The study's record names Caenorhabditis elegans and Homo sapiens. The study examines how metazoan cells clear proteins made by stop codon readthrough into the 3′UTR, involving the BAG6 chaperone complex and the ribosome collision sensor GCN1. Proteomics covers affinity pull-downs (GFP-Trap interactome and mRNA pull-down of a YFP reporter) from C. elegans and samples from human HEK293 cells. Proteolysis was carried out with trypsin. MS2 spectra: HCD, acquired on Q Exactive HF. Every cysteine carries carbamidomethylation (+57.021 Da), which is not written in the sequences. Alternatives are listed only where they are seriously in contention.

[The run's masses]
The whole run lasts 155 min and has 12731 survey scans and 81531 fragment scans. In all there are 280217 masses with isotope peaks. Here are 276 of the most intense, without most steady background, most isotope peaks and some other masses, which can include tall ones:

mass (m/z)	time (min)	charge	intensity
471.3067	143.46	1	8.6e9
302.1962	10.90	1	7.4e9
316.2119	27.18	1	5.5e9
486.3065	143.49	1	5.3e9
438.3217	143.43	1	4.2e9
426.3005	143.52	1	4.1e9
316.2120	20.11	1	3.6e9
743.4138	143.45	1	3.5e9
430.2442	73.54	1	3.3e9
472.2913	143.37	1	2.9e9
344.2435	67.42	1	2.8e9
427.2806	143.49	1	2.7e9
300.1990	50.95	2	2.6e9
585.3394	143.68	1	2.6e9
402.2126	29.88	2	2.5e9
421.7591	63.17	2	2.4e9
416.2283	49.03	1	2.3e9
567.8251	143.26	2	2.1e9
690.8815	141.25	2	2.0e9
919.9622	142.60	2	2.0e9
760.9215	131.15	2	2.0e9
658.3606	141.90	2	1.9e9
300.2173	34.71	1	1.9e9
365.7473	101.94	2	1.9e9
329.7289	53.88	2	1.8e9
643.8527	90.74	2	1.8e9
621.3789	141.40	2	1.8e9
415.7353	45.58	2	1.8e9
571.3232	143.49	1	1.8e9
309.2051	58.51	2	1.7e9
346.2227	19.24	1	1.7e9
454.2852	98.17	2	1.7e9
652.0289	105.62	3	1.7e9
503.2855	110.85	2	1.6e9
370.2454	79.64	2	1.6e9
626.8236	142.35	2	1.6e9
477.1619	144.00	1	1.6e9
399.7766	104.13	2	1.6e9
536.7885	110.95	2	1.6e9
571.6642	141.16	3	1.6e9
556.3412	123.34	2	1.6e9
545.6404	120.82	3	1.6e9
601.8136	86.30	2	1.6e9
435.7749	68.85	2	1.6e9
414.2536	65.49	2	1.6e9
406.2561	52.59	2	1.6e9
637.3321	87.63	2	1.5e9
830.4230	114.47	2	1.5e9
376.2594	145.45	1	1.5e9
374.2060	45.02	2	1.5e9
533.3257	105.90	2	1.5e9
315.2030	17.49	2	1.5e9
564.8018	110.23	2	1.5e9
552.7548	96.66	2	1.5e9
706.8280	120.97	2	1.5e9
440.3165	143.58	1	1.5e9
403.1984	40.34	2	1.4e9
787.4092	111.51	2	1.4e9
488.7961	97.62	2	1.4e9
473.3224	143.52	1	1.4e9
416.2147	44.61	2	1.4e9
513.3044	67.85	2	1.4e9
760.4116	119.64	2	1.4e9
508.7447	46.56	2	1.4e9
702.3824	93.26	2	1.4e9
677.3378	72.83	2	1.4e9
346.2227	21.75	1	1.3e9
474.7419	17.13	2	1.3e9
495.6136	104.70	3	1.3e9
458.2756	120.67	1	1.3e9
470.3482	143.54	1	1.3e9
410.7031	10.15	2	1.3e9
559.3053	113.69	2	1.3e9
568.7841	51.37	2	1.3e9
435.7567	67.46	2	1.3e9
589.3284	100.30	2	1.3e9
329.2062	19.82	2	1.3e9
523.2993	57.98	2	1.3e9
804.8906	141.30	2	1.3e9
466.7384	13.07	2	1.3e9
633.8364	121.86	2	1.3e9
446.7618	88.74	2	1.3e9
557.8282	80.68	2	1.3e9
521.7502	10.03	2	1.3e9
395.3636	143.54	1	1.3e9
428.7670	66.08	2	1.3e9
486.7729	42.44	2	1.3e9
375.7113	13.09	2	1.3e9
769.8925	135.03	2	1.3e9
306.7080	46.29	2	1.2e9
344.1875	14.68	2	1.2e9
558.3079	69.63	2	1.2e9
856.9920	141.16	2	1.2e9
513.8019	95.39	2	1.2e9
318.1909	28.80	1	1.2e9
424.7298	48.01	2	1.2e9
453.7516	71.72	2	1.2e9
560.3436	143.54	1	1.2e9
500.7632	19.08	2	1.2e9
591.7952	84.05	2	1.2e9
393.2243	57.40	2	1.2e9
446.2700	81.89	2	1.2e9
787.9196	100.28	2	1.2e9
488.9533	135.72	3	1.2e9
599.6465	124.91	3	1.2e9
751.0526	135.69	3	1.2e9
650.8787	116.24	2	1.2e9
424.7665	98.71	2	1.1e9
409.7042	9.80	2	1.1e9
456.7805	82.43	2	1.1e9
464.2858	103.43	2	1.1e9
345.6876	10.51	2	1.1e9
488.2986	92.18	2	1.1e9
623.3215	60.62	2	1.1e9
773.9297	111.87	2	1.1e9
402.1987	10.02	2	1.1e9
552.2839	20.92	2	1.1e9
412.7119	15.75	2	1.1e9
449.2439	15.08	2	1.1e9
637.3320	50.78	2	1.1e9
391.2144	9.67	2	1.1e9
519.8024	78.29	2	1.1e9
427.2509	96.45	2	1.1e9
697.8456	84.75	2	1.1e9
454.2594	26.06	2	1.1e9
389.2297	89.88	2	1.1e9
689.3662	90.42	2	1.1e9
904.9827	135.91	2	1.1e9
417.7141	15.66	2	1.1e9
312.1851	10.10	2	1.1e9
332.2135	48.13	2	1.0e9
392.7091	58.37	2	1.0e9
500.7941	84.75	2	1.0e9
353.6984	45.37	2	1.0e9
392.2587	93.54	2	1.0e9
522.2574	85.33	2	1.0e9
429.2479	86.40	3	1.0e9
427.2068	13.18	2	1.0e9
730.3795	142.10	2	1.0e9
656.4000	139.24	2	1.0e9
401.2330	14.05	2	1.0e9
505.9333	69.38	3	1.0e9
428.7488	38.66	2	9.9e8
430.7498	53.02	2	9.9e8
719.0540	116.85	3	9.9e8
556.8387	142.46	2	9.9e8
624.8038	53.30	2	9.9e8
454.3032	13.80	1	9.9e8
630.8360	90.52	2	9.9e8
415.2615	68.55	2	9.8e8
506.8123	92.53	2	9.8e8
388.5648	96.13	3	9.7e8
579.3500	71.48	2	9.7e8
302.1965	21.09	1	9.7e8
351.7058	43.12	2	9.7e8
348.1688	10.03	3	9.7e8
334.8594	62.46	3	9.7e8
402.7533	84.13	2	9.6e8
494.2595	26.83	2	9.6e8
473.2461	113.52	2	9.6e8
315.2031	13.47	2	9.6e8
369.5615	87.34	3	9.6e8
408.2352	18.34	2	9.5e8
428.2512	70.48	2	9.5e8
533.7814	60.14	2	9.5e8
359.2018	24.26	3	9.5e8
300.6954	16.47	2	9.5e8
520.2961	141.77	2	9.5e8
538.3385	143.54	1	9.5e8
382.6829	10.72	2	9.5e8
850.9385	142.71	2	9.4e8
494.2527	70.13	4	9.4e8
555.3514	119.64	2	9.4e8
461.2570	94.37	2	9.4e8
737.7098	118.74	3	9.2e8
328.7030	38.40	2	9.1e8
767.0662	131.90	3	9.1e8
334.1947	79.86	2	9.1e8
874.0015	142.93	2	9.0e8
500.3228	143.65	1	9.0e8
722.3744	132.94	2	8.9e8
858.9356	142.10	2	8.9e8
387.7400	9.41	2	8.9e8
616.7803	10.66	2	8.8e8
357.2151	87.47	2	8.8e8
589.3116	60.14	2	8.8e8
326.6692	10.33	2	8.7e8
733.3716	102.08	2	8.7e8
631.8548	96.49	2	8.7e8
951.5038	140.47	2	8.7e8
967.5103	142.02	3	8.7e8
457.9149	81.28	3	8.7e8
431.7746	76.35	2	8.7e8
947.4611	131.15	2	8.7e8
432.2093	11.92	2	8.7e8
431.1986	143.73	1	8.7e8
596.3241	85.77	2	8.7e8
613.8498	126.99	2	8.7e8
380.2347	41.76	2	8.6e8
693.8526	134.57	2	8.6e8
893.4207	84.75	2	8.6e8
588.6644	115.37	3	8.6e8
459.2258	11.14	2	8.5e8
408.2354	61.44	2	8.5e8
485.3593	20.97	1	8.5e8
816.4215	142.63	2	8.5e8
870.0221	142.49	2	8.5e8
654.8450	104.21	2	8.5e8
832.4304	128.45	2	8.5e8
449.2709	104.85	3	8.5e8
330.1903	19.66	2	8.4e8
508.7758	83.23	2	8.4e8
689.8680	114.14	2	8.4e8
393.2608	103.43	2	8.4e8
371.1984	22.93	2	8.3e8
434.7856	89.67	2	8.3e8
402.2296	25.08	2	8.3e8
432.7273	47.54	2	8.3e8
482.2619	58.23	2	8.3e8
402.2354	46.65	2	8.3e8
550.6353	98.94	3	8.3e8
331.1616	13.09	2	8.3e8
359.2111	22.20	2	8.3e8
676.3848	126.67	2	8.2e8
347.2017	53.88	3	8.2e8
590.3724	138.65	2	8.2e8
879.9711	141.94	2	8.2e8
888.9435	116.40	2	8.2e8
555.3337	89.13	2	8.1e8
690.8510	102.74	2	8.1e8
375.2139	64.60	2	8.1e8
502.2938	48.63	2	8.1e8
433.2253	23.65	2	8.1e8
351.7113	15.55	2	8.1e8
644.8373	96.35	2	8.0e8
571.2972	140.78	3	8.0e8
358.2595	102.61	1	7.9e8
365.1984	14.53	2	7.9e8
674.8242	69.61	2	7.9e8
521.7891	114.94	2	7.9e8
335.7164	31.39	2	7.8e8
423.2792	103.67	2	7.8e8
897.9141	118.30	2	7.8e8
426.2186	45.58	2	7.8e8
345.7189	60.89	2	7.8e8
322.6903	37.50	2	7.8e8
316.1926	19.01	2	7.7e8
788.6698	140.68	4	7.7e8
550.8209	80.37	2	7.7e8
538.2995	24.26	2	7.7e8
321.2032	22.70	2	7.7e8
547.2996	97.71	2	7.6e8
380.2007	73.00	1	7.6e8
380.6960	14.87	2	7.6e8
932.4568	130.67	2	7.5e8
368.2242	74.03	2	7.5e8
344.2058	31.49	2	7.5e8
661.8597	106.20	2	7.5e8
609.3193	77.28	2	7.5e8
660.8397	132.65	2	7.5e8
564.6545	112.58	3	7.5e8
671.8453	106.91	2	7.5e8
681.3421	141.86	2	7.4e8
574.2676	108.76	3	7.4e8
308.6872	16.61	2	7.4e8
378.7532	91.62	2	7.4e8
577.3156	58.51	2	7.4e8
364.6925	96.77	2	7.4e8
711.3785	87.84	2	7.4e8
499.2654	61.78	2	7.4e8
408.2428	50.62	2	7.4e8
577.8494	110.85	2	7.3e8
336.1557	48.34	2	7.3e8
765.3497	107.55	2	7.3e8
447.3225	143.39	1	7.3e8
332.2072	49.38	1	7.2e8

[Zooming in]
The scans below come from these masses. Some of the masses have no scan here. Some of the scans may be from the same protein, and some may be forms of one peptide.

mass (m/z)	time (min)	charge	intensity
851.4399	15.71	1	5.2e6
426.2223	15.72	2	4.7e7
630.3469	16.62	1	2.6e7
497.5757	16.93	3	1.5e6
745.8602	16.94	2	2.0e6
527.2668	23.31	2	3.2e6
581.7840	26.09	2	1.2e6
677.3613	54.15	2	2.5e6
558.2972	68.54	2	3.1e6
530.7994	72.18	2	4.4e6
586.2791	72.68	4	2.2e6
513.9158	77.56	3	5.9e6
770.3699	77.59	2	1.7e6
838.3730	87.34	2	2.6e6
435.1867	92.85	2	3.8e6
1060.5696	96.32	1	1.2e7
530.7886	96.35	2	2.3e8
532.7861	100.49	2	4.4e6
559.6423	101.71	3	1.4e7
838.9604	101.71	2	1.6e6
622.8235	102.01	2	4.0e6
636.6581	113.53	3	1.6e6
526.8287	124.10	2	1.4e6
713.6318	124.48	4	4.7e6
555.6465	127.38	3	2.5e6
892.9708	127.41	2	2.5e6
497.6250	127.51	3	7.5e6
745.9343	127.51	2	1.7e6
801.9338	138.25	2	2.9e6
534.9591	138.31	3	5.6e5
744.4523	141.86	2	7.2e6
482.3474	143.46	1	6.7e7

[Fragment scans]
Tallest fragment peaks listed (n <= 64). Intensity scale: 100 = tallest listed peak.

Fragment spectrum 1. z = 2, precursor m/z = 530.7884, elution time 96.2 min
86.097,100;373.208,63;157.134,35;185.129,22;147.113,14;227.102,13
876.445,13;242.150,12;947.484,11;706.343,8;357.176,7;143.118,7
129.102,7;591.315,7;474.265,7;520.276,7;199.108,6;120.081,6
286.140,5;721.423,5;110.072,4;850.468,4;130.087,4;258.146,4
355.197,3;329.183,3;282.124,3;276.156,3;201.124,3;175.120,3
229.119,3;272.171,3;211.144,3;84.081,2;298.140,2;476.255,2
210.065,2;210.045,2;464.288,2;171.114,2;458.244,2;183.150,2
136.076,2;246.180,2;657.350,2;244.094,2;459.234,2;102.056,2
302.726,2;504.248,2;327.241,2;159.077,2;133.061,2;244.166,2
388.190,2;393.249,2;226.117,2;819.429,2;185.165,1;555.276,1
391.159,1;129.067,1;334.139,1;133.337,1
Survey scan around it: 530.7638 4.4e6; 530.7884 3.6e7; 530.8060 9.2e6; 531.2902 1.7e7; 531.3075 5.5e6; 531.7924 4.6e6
Candidate: IAGLDAFPEK - very strong, 99%
Peaks accounted for:
y(1)+	147.11
y(2)+	276.16
y(3)+	373.21
y(4)+	520.28
y(5)+	591.32
y(6)+	706.34
y(7)+	819.43
y(8)+	876.45
y(9)+	947.48
b(2)+	185.13
b(3)+	242.15
y(1)-H2O+	129.10
y(1)-NH3+	130.09
y(2)-H2O+	258.15
y(3)-H2O+	355.20
a(2)+	157.13
internal AG	129.07
internal GL-CO	143.12
internal GL	171.11
internal PE-CO	199.11
internal LD-CO	201.12
internal PE	227.10
internal LD	229.12
internal GLD	286.14
internal DAF	334.14
internal AGLD	357.18
immonium K-NH3	84.08
immonium L/I	86.10
immonium E	102.06
immonium F	120.08

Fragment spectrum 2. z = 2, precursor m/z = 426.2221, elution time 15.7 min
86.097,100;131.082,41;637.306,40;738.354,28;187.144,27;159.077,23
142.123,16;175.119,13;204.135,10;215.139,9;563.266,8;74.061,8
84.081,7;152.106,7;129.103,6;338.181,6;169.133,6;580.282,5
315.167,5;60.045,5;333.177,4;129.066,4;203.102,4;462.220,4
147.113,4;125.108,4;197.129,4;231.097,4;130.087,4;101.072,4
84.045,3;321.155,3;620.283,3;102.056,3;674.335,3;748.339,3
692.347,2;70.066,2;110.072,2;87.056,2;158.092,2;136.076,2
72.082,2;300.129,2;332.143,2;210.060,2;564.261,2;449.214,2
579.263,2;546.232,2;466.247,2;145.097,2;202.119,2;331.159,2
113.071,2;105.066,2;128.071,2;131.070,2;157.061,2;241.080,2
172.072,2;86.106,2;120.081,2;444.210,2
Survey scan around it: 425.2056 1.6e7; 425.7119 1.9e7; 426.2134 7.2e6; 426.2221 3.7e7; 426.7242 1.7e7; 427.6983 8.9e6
Candidate: LTGNQYR - very strong, 99%
Peaks accounted for:
y(1)+	175.12
y(2)+	338.18
y(4)+	580.28
y(5)+	637.31
y(6)+	738.35
b(2)+	215.14
y(1)-NH3+	158.09
y(2)-NH3+	321.16
y(3)-NH3+	449.21
y(5)-NH3+	620.28
b(2)-H2O+	197.13
a(2)+	187.14
internal TG-CO	131.08
internal TG	159.08
internal GN	172.07
internal GNQ	300.13
immonium T	74.06
immonium Q-NH3	84.05
immonium L/I	86.10
immonium N	87.06
immonium Q	101.07
immonium Y	136.08

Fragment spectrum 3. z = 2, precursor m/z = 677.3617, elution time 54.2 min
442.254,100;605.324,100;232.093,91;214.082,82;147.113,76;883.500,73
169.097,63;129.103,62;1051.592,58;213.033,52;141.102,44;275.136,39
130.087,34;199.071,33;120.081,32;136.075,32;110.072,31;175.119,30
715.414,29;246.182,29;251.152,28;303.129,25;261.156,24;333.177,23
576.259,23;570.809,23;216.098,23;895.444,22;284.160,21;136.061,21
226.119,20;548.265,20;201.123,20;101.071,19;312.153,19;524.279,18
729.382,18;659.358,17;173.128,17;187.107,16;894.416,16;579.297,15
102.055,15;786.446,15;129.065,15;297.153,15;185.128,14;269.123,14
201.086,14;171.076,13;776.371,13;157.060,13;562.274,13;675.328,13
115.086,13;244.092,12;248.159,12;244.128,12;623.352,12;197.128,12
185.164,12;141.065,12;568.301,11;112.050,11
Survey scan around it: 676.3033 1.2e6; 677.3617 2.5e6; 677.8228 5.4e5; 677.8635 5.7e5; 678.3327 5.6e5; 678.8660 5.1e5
Candidate: SSGAPAPAGANLVNK - very strong, 99%
Peaks accounted for:
y(1)+	147.11
y(2)+	261.16
y(7)+	715.41
y(8)+	786.45
y(9)+	883.50
y(9)++	442.25
y(11)+	1051.59
b(3)+	232.09
b(4)+	303.13
y(1)-H2O+	129.10
y(1)-NH3+	130.09
y(2)-NH3+	244.13
b(2)-H2O+	157.06
b(3)-H2O+	214.08
a(4)+	275.14
internal SGA	216.10
internal GAP	226.12

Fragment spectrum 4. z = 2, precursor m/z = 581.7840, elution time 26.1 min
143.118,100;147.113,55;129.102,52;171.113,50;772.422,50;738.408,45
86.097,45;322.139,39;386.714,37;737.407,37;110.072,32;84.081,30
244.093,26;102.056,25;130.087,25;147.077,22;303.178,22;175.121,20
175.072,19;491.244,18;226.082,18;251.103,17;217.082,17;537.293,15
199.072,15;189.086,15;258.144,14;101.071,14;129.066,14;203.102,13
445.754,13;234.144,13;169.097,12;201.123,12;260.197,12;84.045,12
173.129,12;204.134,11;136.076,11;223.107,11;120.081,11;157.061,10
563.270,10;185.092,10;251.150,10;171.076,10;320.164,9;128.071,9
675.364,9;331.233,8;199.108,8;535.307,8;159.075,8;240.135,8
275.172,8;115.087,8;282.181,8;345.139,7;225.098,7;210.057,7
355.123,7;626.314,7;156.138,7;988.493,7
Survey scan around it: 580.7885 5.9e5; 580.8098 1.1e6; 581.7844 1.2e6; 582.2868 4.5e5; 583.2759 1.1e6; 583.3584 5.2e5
Candidate: SSSEPALSEQK - very strong, 99%
Peaks accounted for:
y(1)+	147.11
y(2)+	275.17
y(4)+	491.24
y(6)+	675.36
y(7)+	772.42
y(7)++	386.71
y(9)+	988.49
b(2)+	175.07
y(1)-H2O+	129.10
y(1)-NH3+	130.09
y(2)-NH3+	258.14
b(2)-H2O+	157.06
b(3)-H2O+	244.09
a(2)+	147.08
internal PAL	282.18
internal SEQ	345.14
internal PALSEQ	626.31
immonium E-H2O	84.05
immonium K-NH3	84.08
immonium L/I	86.10
immonium Q	101.07
immonium E	102.06

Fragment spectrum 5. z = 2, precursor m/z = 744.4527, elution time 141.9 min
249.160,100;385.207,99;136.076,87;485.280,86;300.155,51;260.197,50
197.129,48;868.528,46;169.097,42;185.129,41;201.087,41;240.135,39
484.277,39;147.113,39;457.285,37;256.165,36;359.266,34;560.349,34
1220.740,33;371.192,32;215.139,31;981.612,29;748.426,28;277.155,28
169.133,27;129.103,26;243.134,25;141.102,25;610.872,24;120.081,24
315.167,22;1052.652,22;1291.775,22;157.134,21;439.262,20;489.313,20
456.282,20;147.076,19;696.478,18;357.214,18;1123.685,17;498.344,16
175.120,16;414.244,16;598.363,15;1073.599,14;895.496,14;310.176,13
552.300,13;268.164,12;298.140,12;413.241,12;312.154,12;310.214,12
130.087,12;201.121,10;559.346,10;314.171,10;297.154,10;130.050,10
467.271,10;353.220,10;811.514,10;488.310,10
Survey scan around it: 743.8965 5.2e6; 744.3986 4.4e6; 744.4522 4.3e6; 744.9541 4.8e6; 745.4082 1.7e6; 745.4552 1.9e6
Candidate: VPAPAALGDVVPIIR - very strong, 99%
Peaks accounted for:
y(1)+	175.12
y(4)+	498.34
y(6)+	696.48
y(7)+	811.51
y(8)+	868.53
y(9)+	981.61
y(10)+	1052.65
y(11)+	1123.69
y(12)+	1220.74
y(12)++	610.87
y(13)+	1291.78
b(2)+	197.13
b(3)+	268.16
a(2)+	169.13

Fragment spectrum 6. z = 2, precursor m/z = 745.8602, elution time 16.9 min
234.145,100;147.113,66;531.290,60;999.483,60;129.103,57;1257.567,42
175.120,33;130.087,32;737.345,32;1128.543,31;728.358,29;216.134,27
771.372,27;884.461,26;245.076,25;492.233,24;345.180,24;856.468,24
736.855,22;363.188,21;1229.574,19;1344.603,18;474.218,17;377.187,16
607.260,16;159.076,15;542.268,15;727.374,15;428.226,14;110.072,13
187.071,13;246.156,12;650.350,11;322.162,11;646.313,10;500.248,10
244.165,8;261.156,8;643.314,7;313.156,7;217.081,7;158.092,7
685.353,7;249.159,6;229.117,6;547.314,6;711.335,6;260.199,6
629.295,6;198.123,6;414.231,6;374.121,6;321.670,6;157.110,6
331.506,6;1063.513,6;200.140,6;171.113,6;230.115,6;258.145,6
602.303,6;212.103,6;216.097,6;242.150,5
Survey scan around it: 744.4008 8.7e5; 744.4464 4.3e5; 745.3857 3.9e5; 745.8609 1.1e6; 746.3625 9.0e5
Candidate: RAAENTQIDEESK - very strong, 99%
Peaks accounted for:
y(1)+	147.11
y(2)+	234.15
y(3)+	363.19
y(4)+	492.23
y(5)+	607.26
b(4)+	428.23
b(5)+	542.27
b(6)+	643.31
b(6)++	322.16
b(7)+	771.37
b(8)+	884.46
b(9)+	999.48
b(9)++	500.25
b(10)+	1128.54
b(11)+	1257.57
b(11)++	629.30
b(12)+	1344.60
y(1)-H2O+	129.10
y(1)-NH3+	130.09
y(2)-H2O+	216.13
y(3)-H2O+	345.18
y(4)-H2O+	474.22
b(6)-H2O++	313.16
b(7)-H2O++	377.19
a(8)+	856.47
a(11)+	1229.57
precursor-H2O++	736.86
precursor-NH3++	737.35
internal TQ-H2O	212.10
internal NT	216.10
internal ES	217.08
internal ID	229.12
internal TQ	230.12
internal QI	242.15
internal DE	245.08
internal DEE	374.12

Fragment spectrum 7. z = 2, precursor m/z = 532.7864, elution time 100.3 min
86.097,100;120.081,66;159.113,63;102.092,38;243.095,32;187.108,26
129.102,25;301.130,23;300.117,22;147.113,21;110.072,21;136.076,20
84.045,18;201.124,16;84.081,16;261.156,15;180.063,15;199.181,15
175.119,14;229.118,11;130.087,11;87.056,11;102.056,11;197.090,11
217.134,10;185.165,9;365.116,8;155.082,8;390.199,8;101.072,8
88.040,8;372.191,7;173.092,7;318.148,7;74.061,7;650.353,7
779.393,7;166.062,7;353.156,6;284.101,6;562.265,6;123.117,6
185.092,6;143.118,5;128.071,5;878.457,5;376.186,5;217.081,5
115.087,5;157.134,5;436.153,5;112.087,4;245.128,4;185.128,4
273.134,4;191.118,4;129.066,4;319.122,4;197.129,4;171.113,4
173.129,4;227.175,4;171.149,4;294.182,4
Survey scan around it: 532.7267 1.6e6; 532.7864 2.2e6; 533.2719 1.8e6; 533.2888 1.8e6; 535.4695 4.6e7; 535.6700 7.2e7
Candidate: SVVEFLENK - very strong, 99%
Peaks accounted for:
y(1)+	147.11
y(2)+	261.16
y(3)+	390.20
y(5)+	650.35
y(6)+	779.39
y(7)+	878.46
b(2)+	187.11
y(1)-H2O+	129.10
y(1)-NH3+	130.09
y(3)-H2O+	372.19
a(2)+	159.11
internal VEF	376.19
immonium E-H2O	84.05
immonium K-NH3	84.08
immonium L/I	86.10
immonium N	87.06
immonium E	102.06
immonium F	120.08

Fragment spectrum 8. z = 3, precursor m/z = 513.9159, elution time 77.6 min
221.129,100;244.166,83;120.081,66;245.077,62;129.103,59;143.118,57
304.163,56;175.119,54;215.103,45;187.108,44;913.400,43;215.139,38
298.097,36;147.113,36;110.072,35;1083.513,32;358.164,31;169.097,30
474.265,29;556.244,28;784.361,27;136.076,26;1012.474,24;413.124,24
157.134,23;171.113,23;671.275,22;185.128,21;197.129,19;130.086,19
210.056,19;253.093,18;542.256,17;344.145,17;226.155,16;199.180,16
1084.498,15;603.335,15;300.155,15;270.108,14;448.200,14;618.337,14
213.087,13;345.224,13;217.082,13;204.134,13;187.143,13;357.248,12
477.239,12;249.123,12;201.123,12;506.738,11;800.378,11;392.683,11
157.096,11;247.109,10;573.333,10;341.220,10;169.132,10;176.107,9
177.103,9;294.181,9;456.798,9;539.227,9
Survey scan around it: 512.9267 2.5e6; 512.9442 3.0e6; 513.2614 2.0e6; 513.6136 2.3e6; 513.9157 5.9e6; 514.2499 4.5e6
Candidate: VDEIAVELDHDER - very strong, 99%
Peaks accounted for:
y(1)+	175.12
y(2)+	304.16
y(4)+	556.24
y(5)+	671.28
y(6)+	784.36
y(6)++	392.68
y(7)+	913.40
y(8)+	1012.47
y(8)++	506.74
y(9)+	1083.51
y(9)++	542.26
b(2)+	215.10
b(3)+	344.15
y(4)-NH3+	539.23
y(7)-H2O++	448.20
a(2)+	187.11
internal AVE	300.16
internal DEI	358.16
immonium H	110.07

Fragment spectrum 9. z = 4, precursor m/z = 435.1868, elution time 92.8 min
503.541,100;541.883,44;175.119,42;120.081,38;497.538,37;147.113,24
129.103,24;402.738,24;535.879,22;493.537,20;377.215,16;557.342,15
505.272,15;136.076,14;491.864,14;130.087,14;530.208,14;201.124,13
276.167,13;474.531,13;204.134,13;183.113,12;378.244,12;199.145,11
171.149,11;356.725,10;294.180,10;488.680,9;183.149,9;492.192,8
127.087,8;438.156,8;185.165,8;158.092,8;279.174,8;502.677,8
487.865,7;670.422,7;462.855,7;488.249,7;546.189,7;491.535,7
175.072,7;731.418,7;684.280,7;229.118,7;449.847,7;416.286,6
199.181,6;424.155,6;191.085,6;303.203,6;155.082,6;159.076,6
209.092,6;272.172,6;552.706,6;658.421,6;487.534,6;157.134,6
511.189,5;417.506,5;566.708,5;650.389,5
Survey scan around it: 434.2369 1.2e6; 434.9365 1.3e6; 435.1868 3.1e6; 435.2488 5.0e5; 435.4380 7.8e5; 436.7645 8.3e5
Candidate: none found

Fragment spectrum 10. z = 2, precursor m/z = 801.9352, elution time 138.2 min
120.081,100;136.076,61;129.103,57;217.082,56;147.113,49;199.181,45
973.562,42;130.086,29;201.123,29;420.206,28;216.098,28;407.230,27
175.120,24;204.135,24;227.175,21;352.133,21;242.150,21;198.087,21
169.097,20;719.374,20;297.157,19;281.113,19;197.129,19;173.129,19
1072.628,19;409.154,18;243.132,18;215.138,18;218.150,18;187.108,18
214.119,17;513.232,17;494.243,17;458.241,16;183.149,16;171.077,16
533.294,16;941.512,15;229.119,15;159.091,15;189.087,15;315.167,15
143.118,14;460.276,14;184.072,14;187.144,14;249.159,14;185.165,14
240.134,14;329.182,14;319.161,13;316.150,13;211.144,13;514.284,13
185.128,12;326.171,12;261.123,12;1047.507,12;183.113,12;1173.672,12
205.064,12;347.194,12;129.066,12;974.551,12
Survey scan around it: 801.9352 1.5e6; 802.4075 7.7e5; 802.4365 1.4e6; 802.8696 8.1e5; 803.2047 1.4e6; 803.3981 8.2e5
Candidate: TDVNTVSAELLLEAK - very strong, 99%
Peaks accounted for:
y(1)+	147.11
y(2)+	218.15
y(3)+	347.19
y(4)+	460.28
y(9)+	973.56
y(10)+	1072.63
y(11)+	1173.67
b(2)+	217.08
b(3)+	316.15
y(1)-H2O+	129.10
y(1)-NH3+	130.09
y(2)-NH3+	201.12
y(3)-H2O+	329.18
b(5)-H2O+	513.23
a(2)+	189.09
internal VNT-H2O	297.16
internal VNT	315.17

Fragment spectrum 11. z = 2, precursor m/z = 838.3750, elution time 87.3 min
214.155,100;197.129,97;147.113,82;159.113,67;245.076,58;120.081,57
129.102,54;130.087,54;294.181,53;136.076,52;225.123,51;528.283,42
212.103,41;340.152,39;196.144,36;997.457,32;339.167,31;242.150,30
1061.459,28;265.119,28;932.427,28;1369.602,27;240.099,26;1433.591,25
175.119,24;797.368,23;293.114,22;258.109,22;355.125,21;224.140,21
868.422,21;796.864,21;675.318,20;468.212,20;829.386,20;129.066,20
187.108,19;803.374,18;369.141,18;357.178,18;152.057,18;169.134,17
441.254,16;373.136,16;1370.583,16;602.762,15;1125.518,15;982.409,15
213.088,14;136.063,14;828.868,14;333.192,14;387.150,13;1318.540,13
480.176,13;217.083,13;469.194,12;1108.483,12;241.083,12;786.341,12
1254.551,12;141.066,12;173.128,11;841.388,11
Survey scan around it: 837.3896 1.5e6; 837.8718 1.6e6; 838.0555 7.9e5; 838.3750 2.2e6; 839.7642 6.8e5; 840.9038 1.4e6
Candidate: QLDEQEEQM[+15.9949]SFFK isolated at M+1 - very strong, 99%
Peaks accounted for:
y(1)+	147.11
y(2)+	294.18
y(3)+	441.25
y(4)+	528.28
y(5)+	675.32
y(6)+	803.37
y(7)+	932.43
y(8)+	1061.46
y(11)+	1433.59
b(2)+	242.15
b(3)+	357.18
y(1)-H2O+	129.10
y(1)-NH3+	130.09
y(6)-NH3+	786.34
y(7)-CH4SO+	868.42
y(8)-CH4SO+	997.46
y(9)-CH4SO+	1125.52
b(2)-H2O+	224.14
b(2)-NH3+	225.12
b(3)-H2O+	339.17
b(3)-NH3+	340.15
b(4)-H2O+	468.21
b(4)-NH3+	469.19
b(8)-H2O+	982.41
a(2)+	214.16
precursor-H2O++	828.87
internal DE-CO	217.08
internal EQ-H2O	240.10
internal DE	245.08
internal EQ	258.11
internal DEQ-H2O	355.13
internal EQE-H2O	369.14
internal DEQ	373.14
internal EQE	387.15
immonium F	120.08

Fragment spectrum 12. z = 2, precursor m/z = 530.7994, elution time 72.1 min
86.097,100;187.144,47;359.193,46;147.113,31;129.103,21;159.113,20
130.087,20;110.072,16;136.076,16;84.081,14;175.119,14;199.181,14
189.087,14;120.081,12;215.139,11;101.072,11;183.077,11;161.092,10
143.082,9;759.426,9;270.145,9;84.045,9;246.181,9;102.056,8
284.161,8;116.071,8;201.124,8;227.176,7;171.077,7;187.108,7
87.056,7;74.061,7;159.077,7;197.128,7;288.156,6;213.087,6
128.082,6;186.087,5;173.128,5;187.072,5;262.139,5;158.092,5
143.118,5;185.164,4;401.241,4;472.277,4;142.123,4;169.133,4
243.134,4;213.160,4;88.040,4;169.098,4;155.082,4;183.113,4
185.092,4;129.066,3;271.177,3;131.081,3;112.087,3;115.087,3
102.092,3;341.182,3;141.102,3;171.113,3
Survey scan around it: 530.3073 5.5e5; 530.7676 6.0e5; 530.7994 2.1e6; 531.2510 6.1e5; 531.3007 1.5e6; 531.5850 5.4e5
Candidate: STISTVIPDK - very strong, 99%
Peaks accounted for:
y(1)+	147.11
y(2)+	262.14
y(3)+	359.19
y(4)+	472.28
y(7)+	759.43
b(2)+	189.09
y(1)-H2O+	129.10
y(1)-NH3+	130.09
y(3)-H2O+	341.18
b(2)-H2O+	171.08
b(3)-H2O+	284.16
a(2)+	161.09
internal STV-H2O	270.15
internal STV	288.16
internal ISTV	401.24
immonium T	74.06
immonium K-NH3	84.08
immonium L/I	86.10
immonium D	88.04

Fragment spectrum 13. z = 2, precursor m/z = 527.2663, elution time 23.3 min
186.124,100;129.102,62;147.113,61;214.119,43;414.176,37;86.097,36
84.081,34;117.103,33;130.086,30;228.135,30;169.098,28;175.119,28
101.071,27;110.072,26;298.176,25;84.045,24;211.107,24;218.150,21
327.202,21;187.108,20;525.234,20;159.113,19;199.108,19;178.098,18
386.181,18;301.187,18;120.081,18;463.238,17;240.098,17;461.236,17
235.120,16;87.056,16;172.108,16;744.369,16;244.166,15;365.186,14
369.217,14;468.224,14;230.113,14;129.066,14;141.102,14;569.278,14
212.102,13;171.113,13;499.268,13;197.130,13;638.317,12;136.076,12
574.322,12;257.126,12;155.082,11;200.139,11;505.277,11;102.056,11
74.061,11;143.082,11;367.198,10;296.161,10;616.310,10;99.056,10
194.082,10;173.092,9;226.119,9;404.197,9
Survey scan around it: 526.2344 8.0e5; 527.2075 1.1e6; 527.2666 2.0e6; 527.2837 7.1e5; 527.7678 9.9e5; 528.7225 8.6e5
Candidate: VSTQIGSSM[+15.9949]K - strong, 90%
Peaks accounted for:
y(1)+	147.11
y(5)+	525.23
y(6)+	638.32
b(2)+	187.11
y(1)-H2O+	129.10
y(1)-NH3+	130.09
y(5)-CH4SO+	461.24
y(6)-CH4SO+	574.32
b(2)-H2O+	169.10
a(2)+	159.11
immonium T	74.06
immonium Q-NH3	84.05
immonium K-NH3	84.08
immonium L/I	86.10
immonium Q	101.07

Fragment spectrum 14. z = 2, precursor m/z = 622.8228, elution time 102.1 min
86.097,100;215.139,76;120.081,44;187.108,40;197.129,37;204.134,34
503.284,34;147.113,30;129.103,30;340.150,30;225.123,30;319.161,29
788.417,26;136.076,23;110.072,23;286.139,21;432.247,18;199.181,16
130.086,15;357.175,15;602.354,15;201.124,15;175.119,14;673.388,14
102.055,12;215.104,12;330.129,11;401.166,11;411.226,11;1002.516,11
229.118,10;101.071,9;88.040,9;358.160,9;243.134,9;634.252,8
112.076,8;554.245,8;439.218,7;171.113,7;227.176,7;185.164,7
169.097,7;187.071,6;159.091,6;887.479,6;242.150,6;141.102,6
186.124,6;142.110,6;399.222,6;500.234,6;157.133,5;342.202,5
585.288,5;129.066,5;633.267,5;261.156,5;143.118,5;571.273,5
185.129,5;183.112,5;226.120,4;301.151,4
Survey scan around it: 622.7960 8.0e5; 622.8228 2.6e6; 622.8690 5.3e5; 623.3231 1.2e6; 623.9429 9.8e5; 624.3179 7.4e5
Candidate: ELDVDAVALDGK - very strong, 99%
Peaks accounted for:
y(1)+	147.11
y(2)+	204.13
y(3)+	319.16
y(4)+	432.25
y(5)+	503.28
y(6)+	602.35
y(7)+	673.39
y(8)+	788.42
y(9)+	887.48
y(10)+	1002.52
b(2)+	243.13
b(3)+	358.16
y(1)-H2O+	129.10
y(1)-NH3+	130.09
y(2)-H2O+	186.12
y(2)-NH3+	187.11
y(3)-H2O+	301.15
b(2)-H2O+	225.12
b(3)-H2O+	340.15
b(4)-H2O+	439.22
b(5)-H2O+	554.25
a(1)+	102.06
a(2)+	215.14
internal AV-CO	143.12
internal AL-CO	157.13
internal AV	171.11
internal AL	185.13
internal DA	187.07
internal LD-CO	201.12
internal DV	215.10
internal LD	229.12
internal AVA	242.15
internal VDA	286.14
internal DVD	330.13
internal DAVA	357.18
internal VALD	399.22
internal DVDA	401.17
immonium L/I	86.10
immonium D	88.04

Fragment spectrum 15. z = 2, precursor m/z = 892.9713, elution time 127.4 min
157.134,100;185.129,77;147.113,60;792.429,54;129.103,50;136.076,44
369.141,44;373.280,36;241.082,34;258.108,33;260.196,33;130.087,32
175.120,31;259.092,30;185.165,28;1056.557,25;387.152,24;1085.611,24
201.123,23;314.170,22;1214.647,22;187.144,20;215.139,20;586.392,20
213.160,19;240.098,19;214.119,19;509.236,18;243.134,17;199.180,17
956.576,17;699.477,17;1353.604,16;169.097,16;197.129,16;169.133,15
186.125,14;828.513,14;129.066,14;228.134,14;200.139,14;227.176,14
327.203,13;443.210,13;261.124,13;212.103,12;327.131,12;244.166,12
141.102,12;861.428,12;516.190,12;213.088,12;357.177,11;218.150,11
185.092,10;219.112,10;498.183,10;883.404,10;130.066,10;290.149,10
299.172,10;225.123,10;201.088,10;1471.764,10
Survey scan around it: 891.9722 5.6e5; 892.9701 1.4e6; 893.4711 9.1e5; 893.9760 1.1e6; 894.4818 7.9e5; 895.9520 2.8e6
Candidate: AIEEQEEQELNVLIK - very strong, 99%
Peaks accounted for:
y(1)+	147.11
y(2)+	260.20
y(3)+	373.28
y(5)+	586.39
y(6)+	699.48
y(7)+	828.51
y(8)+	956.58
y(9)+	1085.61
y(10)+	1214.65
y(12)+	1471.76
b(2)+	185.13
b(3)+	314.17
b(4)+	443.21
y(1)-H2O+	129.10
y(1)-NH3+	130.09
a(2)+	157.13
internal LNV	327.20
internal ELN	357.18
internal EEQ-H2O	369.14
internal EEQ	387.15
internal EEQE	516.19

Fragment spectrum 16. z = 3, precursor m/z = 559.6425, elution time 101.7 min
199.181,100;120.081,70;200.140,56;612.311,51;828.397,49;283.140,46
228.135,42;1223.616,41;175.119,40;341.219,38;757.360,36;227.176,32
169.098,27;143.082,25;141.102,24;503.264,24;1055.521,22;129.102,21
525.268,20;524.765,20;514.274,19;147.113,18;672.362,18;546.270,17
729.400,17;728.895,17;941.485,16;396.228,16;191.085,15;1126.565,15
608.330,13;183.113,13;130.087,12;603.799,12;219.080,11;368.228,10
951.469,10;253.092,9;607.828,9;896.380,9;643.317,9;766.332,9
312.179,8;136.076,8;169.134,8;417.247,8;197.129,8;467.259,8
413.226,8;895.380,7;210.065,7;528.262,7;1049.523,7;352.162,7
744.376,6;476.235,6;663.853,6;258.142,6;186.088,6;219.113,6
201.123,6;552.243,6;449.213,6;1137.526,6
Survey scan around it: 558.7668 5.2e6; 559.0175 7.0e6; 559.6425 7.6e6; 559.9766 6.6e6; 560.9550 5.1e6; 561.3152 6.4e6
Candidate: IINLPANLANETTHR - very strong, 99%
Peaks accounted for:
y(1)+	175.12
y(2)+	312.18
y(3)+	413.23
y(4)+	514.27
y(5)+	643.32
y(6)+	757.36
y(7)+	828.40
y(8)+	941.49
y(9)+	1055.52
y(9)++	528.26
y(10)+	1126.57
y(11)+	1223.62
y(11)++	612.31
b(2)+	227.18
b(3)+	341.22
y(11)-NH3++	603.80
a(2)+	199.18
internal PA-CO	141.10
internal PA	169.10
internal AN	186.09
internal IN-CO	200.14
internal IN	228.14
internal PAN	283.14
internal NLPA	396.23
internal PANLA	467.26

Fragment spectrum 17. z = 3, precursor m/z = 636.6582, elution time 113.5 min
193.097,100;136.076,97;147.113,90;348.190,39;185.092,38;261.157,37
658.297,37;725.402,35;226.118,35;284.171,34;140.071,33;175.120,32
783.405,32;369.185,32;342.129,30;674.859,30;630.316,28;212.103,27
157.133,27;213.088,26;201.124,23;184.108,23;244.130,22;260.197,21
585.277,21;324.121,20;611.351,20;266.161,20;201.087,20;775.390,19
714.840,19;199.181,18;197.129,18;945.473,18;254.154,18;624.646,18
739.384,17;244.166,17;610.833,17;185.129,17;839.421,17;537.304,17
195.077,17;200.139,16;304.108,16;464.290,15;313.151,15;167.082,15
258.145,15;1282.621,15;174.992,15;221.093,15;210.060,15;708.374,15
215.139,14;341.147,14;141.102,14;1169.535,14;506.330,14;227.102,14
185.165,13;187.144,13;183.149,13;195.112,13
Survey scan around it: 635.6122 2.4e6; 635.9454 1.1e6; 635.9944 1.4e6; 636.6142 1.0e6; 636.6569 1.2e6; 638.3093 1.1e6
Candidate: QTEAEQFVRDELLSNK isolated at M+1 - very strong, 99%
Peaks accounted for:
y(1)+	147.11
y(2)+	261.16
y(3)+	348.19
y(9)++	537.30
y(10)++	610.83
y(11)++	674.86
y(12)++	739.38
y(14)++	839.42
y(2)-NH3+	244.13
b(2)-H2O+	212.10
b(2)-NH3+	213.09
b(3)-H2O+	341.15
b(3)-NH3+	342.13
b(11)-H2O++	658.30
b(12)-H2O++	714.84
precursor-H2O+++	630.32

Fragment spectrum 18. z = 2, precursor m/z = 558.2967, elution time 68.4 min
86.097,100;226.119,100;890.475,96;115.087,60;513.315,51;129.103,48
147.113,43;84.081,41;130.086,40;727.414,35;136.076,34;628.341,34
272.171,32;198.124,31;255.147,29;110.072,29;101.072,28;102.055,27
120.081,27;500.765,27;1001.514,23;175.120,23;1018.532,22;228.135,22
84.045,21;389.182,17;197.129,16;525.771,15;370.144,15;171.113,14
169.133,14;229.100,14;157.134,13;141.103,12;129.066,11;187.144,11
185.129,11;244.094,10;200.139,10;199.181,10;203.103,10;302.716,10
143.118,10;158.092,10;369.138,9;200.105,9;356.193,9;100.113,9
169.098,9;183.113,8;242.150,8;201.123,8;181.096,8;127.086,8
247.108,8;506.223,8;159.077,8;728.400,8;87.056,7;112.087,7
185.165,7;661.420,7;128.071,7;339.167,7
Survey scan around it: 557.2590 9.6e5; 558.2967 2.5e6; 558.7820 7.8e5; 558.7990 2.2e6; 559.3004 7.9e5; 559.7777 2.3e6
Candidate: PQYVDQIPR - very strong, 99%
Peaks accounted for:
y(1)+	175.12
y(2)+	272.17
y(4)+	513.32
y(5)+	628.34
y(6)+	727.41
y(7)+	890.48
y(8)+	1018.53
b(2)+	226.12
b(3)+	389.18
y(1)-NH3+	158.09
y(2)-NH3+	255.15
y(8)-NH3+	1001.51
y(8)-H2O++	500.77
a(2)+	198.12
internal QI	242.15
internal DQ	244.09
internal QYVD	506.22
immonium Q-NH3	84.05
immonium L/I	86.10
immonium Q	101.07
immonium R-NH3	112.09
immonium Y	136.08

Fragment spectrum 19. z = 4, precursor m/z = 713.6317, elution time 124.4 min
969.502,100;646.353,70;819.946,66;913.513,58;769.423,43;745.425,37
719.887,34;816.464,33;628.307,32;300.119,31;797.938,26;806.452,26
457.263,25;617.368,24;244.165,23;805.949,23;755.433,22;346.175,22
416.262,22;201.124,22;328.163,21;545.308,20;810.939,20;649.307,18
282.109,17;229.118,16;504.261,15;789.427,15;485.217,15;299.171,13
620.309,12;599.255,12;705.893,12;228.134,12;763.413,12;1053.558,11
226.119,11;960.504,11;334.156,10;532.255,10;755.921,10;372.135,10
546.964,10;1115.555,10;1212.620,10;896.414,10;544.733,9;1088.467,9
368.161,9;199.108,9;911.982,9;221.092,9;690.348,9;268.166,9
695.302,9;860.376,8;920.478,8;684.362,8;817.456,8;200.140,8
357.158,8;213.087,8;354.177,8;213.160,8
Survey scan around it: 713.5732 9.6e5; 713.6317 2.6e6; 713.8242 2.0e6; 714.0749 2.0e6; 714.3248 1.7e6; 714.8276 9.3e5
Candidate: LRELEEELRAAGAVTPSDPAVTEAVAR isolated at M+1 - strong, 90%
Peaks accounted for:
y(4)+	416.26
y(5)+	545.31
y(6)+	646.35
y(7)+	745.43
y(8)+	816.46
y(9)+	913.51
y(9)++	457.26
y(11)+	1115.56
y(12)+	1212.62
b(12)++	684.36
b(13)++	719.89
b(14)++	769.42
b(15)++	819.95
b(15)+++	546.96
b(17)++	911.98
b(18)++	969.50
b(20)++	1053.56
b(15)-H2O++	810.94
b(18)-H2O++	960.50
internal TP	199.11
internal VT	201.12
internal DP	213.09
internal GAV	228.13
internal PAV	268.17
internal PSD-H2O	282.11
internal AGAV	299.17
internal PSD	300.12

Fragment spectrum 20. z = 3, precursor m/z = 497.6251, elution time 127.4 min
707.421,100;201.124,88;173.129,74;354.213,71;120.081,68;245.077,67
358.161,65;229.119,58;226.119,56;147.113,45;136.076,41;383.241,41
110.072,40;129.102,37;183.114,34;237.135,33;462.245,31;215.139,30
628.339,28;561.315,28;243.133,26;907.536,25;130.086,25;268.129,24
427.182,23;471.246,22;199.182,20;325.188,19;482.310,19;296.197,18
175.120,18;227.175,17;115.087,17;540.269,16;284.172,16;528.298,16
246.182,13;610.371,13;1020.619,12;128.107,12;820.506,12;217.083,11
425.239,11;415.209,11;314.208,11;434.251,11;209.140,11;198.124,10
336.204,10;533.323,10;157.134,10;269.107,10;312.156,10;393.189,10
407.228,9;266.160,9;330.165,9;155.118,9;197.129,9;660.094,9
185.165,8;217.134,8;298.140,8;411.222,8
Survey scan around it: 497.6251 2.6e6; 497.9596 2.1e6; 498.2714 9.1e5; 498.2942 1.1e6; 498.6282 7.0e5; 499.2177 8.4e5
Candidate: LDELLSLPQVHVK - very strong, 99%
Peaks accounted for:
y(1)+	147.11
y(2)+	246.18
y(3)+	383.24
y(4)+	482.31
y(5)+	610.37
y(6)+	707.42
y(6)++	354.21
y(7)+	820.51
y(8)+	907.54
y(9)+	1020.62
b(2)+	229.12
b(3)+	358.16
b(4)+	471.25
y(1)-H2O+	129.10
y(1)-NH3+	130.09
a(2)+	201.12
a(3)+	330.17
internal PQ-CO	198.12
internal LL-CO	199.18
internal VH-CO	209.14
internal EL-CO	215.14
internal DE-CO	217.08
internal PQ	226.12
internal LL	227.18
internal VH	237.14
internal EL	243.13
internal DE	245.08
internal LLS-H2O	296.20
internal LLS	314.21
internal PQV	325.19
internal VHV	336.20
internal PQVH	462.25
internal PQVHV	561.32
immonium H	110.07

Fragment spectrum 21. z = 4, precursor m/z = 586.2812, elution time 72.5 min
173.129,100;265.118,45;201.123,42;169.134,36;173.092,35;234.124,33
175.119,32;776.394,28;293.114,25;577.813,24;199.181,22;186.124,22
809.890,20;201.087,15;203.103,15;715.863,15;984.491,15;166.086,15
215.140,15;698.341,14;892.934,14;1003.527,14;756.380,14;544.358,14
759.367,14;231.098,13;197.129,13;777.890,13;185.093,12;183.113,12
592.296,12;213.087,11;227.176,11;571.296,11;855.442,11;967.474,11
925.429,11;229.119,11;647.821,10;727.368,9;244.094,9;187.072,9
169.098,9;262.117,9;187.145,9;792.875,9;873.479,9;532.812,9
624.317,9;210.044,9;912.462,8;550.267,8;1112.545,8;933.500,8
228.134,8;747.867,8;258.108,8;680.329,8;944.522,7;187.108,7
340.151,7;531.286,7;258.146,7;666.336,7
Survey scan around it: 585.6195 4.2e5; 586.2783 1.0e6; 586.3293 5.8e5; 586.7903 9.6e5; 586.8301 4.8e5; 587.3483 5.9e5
Candidate: TVYETETSAM[+15.9949]AHMDVDQIRK isolated at M+1 - moderate, 75% or TVYETETSAMAHM[+15.9949]DVDQIRK isolated at M+1 - very weak, 10%
Peaks accounted for, assuming the first:
y(4)+	544.36
y(7)+	873.48
y(9)++	571.30
y(11)++	680.33
y(13)++	759.37
y(14)++	809.89
b(2)+	201.12
y(13)-CH4SO++	727.37
y(14)-CH4SO++	777.89
b(2)-H2O+	183.11
a(2)+	173.13

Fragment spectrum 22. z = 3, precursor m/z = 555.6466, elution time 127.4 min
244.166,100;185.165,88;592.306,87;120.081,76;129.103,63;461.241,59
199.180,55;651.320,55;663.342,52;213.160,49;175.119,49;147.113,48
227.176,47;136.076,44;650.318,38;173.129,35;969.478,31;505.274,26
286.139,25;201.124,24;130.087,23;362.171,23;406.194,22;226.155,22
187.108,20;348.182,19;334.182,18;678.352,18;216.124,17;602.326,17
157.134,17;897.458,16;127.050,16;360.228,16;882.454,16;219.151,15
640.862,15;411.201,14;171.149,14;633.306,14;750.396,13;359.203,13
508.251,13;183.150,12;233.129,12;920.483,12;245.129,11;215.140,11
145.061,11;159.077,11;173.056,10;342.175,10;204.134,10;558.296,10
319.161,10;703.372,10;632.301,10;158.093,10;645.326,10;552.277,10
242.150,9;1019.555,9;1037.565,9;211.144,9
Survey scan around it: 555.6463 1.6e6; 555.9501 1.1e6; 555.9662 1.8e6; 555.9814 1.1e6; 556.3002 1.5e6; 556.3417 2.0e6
Candidate: GDIVTAEHIVTSVVPK - strong, 90%
Peaks accounted for:
y(1)+	147.11
y(2)+	244.17
y(12)++	640.86
b(2)+	173.06
b(3)+	286.14
y(1)-H2O+	129.10
y(1)-NH3+	130.09
y(2)-H2O+	226.16
a(2)+	145.06

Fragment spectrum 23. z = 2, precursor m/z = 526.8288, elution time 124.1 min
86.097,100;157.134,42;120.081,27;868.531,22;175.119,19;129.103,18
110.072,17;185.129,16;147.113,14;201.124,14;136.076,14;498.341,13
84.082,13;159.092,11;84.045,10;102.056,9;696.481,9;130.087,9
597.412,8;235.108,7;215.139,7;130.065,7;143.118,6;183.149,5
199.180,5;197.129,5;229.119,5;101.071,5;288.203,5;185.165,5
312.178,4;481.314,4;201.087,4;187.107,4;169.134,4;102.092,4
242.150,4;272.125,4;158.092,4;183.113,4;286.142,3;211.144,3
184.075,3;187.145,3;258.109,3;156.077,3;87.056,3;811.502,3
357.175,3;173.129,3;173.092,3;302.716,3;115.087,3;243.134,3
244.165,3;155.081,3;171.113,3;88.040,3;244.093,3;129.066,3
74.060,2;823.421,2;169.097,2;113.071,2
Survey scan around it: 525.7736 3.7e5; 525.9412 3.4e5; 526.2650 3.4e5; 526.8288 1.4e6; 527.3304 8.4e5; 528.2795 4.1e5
Relative to scan 5, this peptide measures about 435.25 Da lighter. Shared peaks include scan 5's y(1)+, y(4)+, y(6)+, y(7)+ and y(8)+.
Candidate: ALGDVVPIIR - very strong, 99%
Peaks accounted for:
y(1)+	175.12
y(2)+	288.20
y(4)+	498.34
y(5)+	597.41
y(6)+	696.48
y(7)+	811.50
y(8)+	868.53
b(2)+	185.13
b(3)+	242.15
b(4)+	357.18
y(1)-NH3+	158.09
y(4)-NH3+	481.31
a(2)+	157.13
internal LG-CO	143.12
internal VP-CO	169.13
internal LG	171.11
internal PI-CO	183.15
internal VP	197.13
internal PI	211.14
internal GDV	272.13
internal LGD	286.14
immonium L/I	86.10
immonium D	88.04

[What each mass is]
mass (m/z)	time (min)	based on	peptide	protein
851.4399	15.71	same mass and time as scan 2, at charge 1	LTGNQYR	ndua-1
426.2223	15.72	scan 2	LTGNQYR	ndua-1
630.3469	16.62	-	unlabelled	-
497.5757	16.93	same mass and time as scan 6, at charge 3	RAAENTQIDEESK	mrps-27
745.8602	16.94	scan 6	RAAENTQIDEESK	mrps-27
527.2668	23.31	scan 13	VSTQIGSSM[+15.9949]K	pyr-1
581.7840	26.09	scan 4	SSSEPALSEQK	ints-3
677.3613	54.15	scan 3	SSGAPAPAGANLVNK	Uncharacterized protein (Q9U2F4)
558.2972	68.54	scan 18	PQYVDQIPR	abce-1
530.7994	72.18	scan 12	STISTVIPDK	cid-1
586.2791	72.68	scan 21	TVYETETSAM[+15.9949]AHMDVDQIRK isolated at M+1 (site uncertain)	unc-44
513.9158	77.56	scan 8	VDEIAVELDHDER	pyr-1
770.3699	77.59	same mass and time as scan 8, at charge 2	VDEIAVELDHDER	pyr-1
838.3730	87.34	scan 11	QLDEQEEQM[+15.9949]SFFK isolated at M+1	mrps-27
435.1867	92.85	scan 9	unlabelled	-
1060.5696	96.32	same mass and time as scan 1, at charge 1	IAGLDAFPEK	ndua-1
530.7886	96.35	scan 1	IAGLDAFPEK	ndua-1
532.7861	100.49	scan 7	SVVEFLENK	pyr-1
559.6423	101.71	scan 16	IINLPANLANETTHR	abce-1
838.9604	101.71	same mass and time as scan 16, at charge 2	IINLPANLANETTHR	abce-1
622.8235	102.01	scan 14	ELDVDAVALDGK	pyr-1
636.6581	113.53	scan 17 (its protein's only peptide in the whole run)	QTEAEQFVRDELLSNK isolated at M+1	BEN domain-containing protein (G5EE62) (rests on one peptide)
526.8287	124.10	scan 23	ALGDVVPIIR	npp-10
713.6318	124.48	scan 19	LRELEEELRAAGAVTPSDPAVTEAVAR isolated at M+1	unc-44
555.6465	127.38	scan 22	GDIVTAEHIVTSVVPK	wdr-4
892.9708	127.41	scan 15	AIEEQEEQELNVLIK	ints-3
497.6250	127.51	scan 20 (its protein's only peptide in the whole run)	LDELLSLPQVHVK	5'-nucleotidase (Q95ZJ9) (rests on one peptide)
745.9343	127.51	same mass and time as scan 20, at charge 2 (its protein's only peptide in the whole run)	LDELLSLPQVHVK	5'-nucleotidase (Q95ZJ9) (rests on one peptide)
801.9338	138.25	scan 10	TDVNTVSAELLLEAK	pyr-1
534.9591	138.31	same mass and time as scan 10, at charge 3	TDVNTVSAELLLEAK	pyr-1
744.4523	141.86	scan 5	VPAPAALGDVVPIIR	npp-10
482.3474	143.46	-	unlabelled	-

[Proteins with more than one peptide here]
- Scans 1 and 2: 2 peptides of NADH dehydrogenase [ubiquinone] 1 alpha subcomplex subunit 1 (ndua-1, Q9U3H4). These scans cover residues 54-70 of its 70 residues.
- Scans 4 and 15: 2 peptides of SOSS complex subunit A homolog (ints-3, W6RQY9). These scans cover residues 512-522 and 551-565 of its 1052 residues.
- Scans 5 and 23: 2 peptides of Nuclear pore complex protein Nup98-Nup96 (npp-10, G5EEH9). These scans cover residues 983-997 of its 1678 residues.
- Scans 6 and 11: 2 peptides of Ig-like domain-containing protein (mrps-27, G5ECC9). These scans cover residues 382-394 and 402-414 of its 424 residues.
- Scans 7, 8, 10, 13 and 14: 5 peptides of Multifunctional protein pyr-1 (pyr-1, Q18990). These scans cover residues 749-758, 854-868, 1136-1147, 1391-1399 and 2159-2171 of its 2198 residues.
- Scans 16 and 18: 2 peptides of ABC transporter, class E (abce-1, Q9U2K8). These scans cover residues 83-97 and 181-189 of its 610 residues.
- Scans 19 and 21: 2 peptides of Trans-sialidase (unc-44, Q17489). These scans cover residues 176-202 and 228-247 of its 317 residues.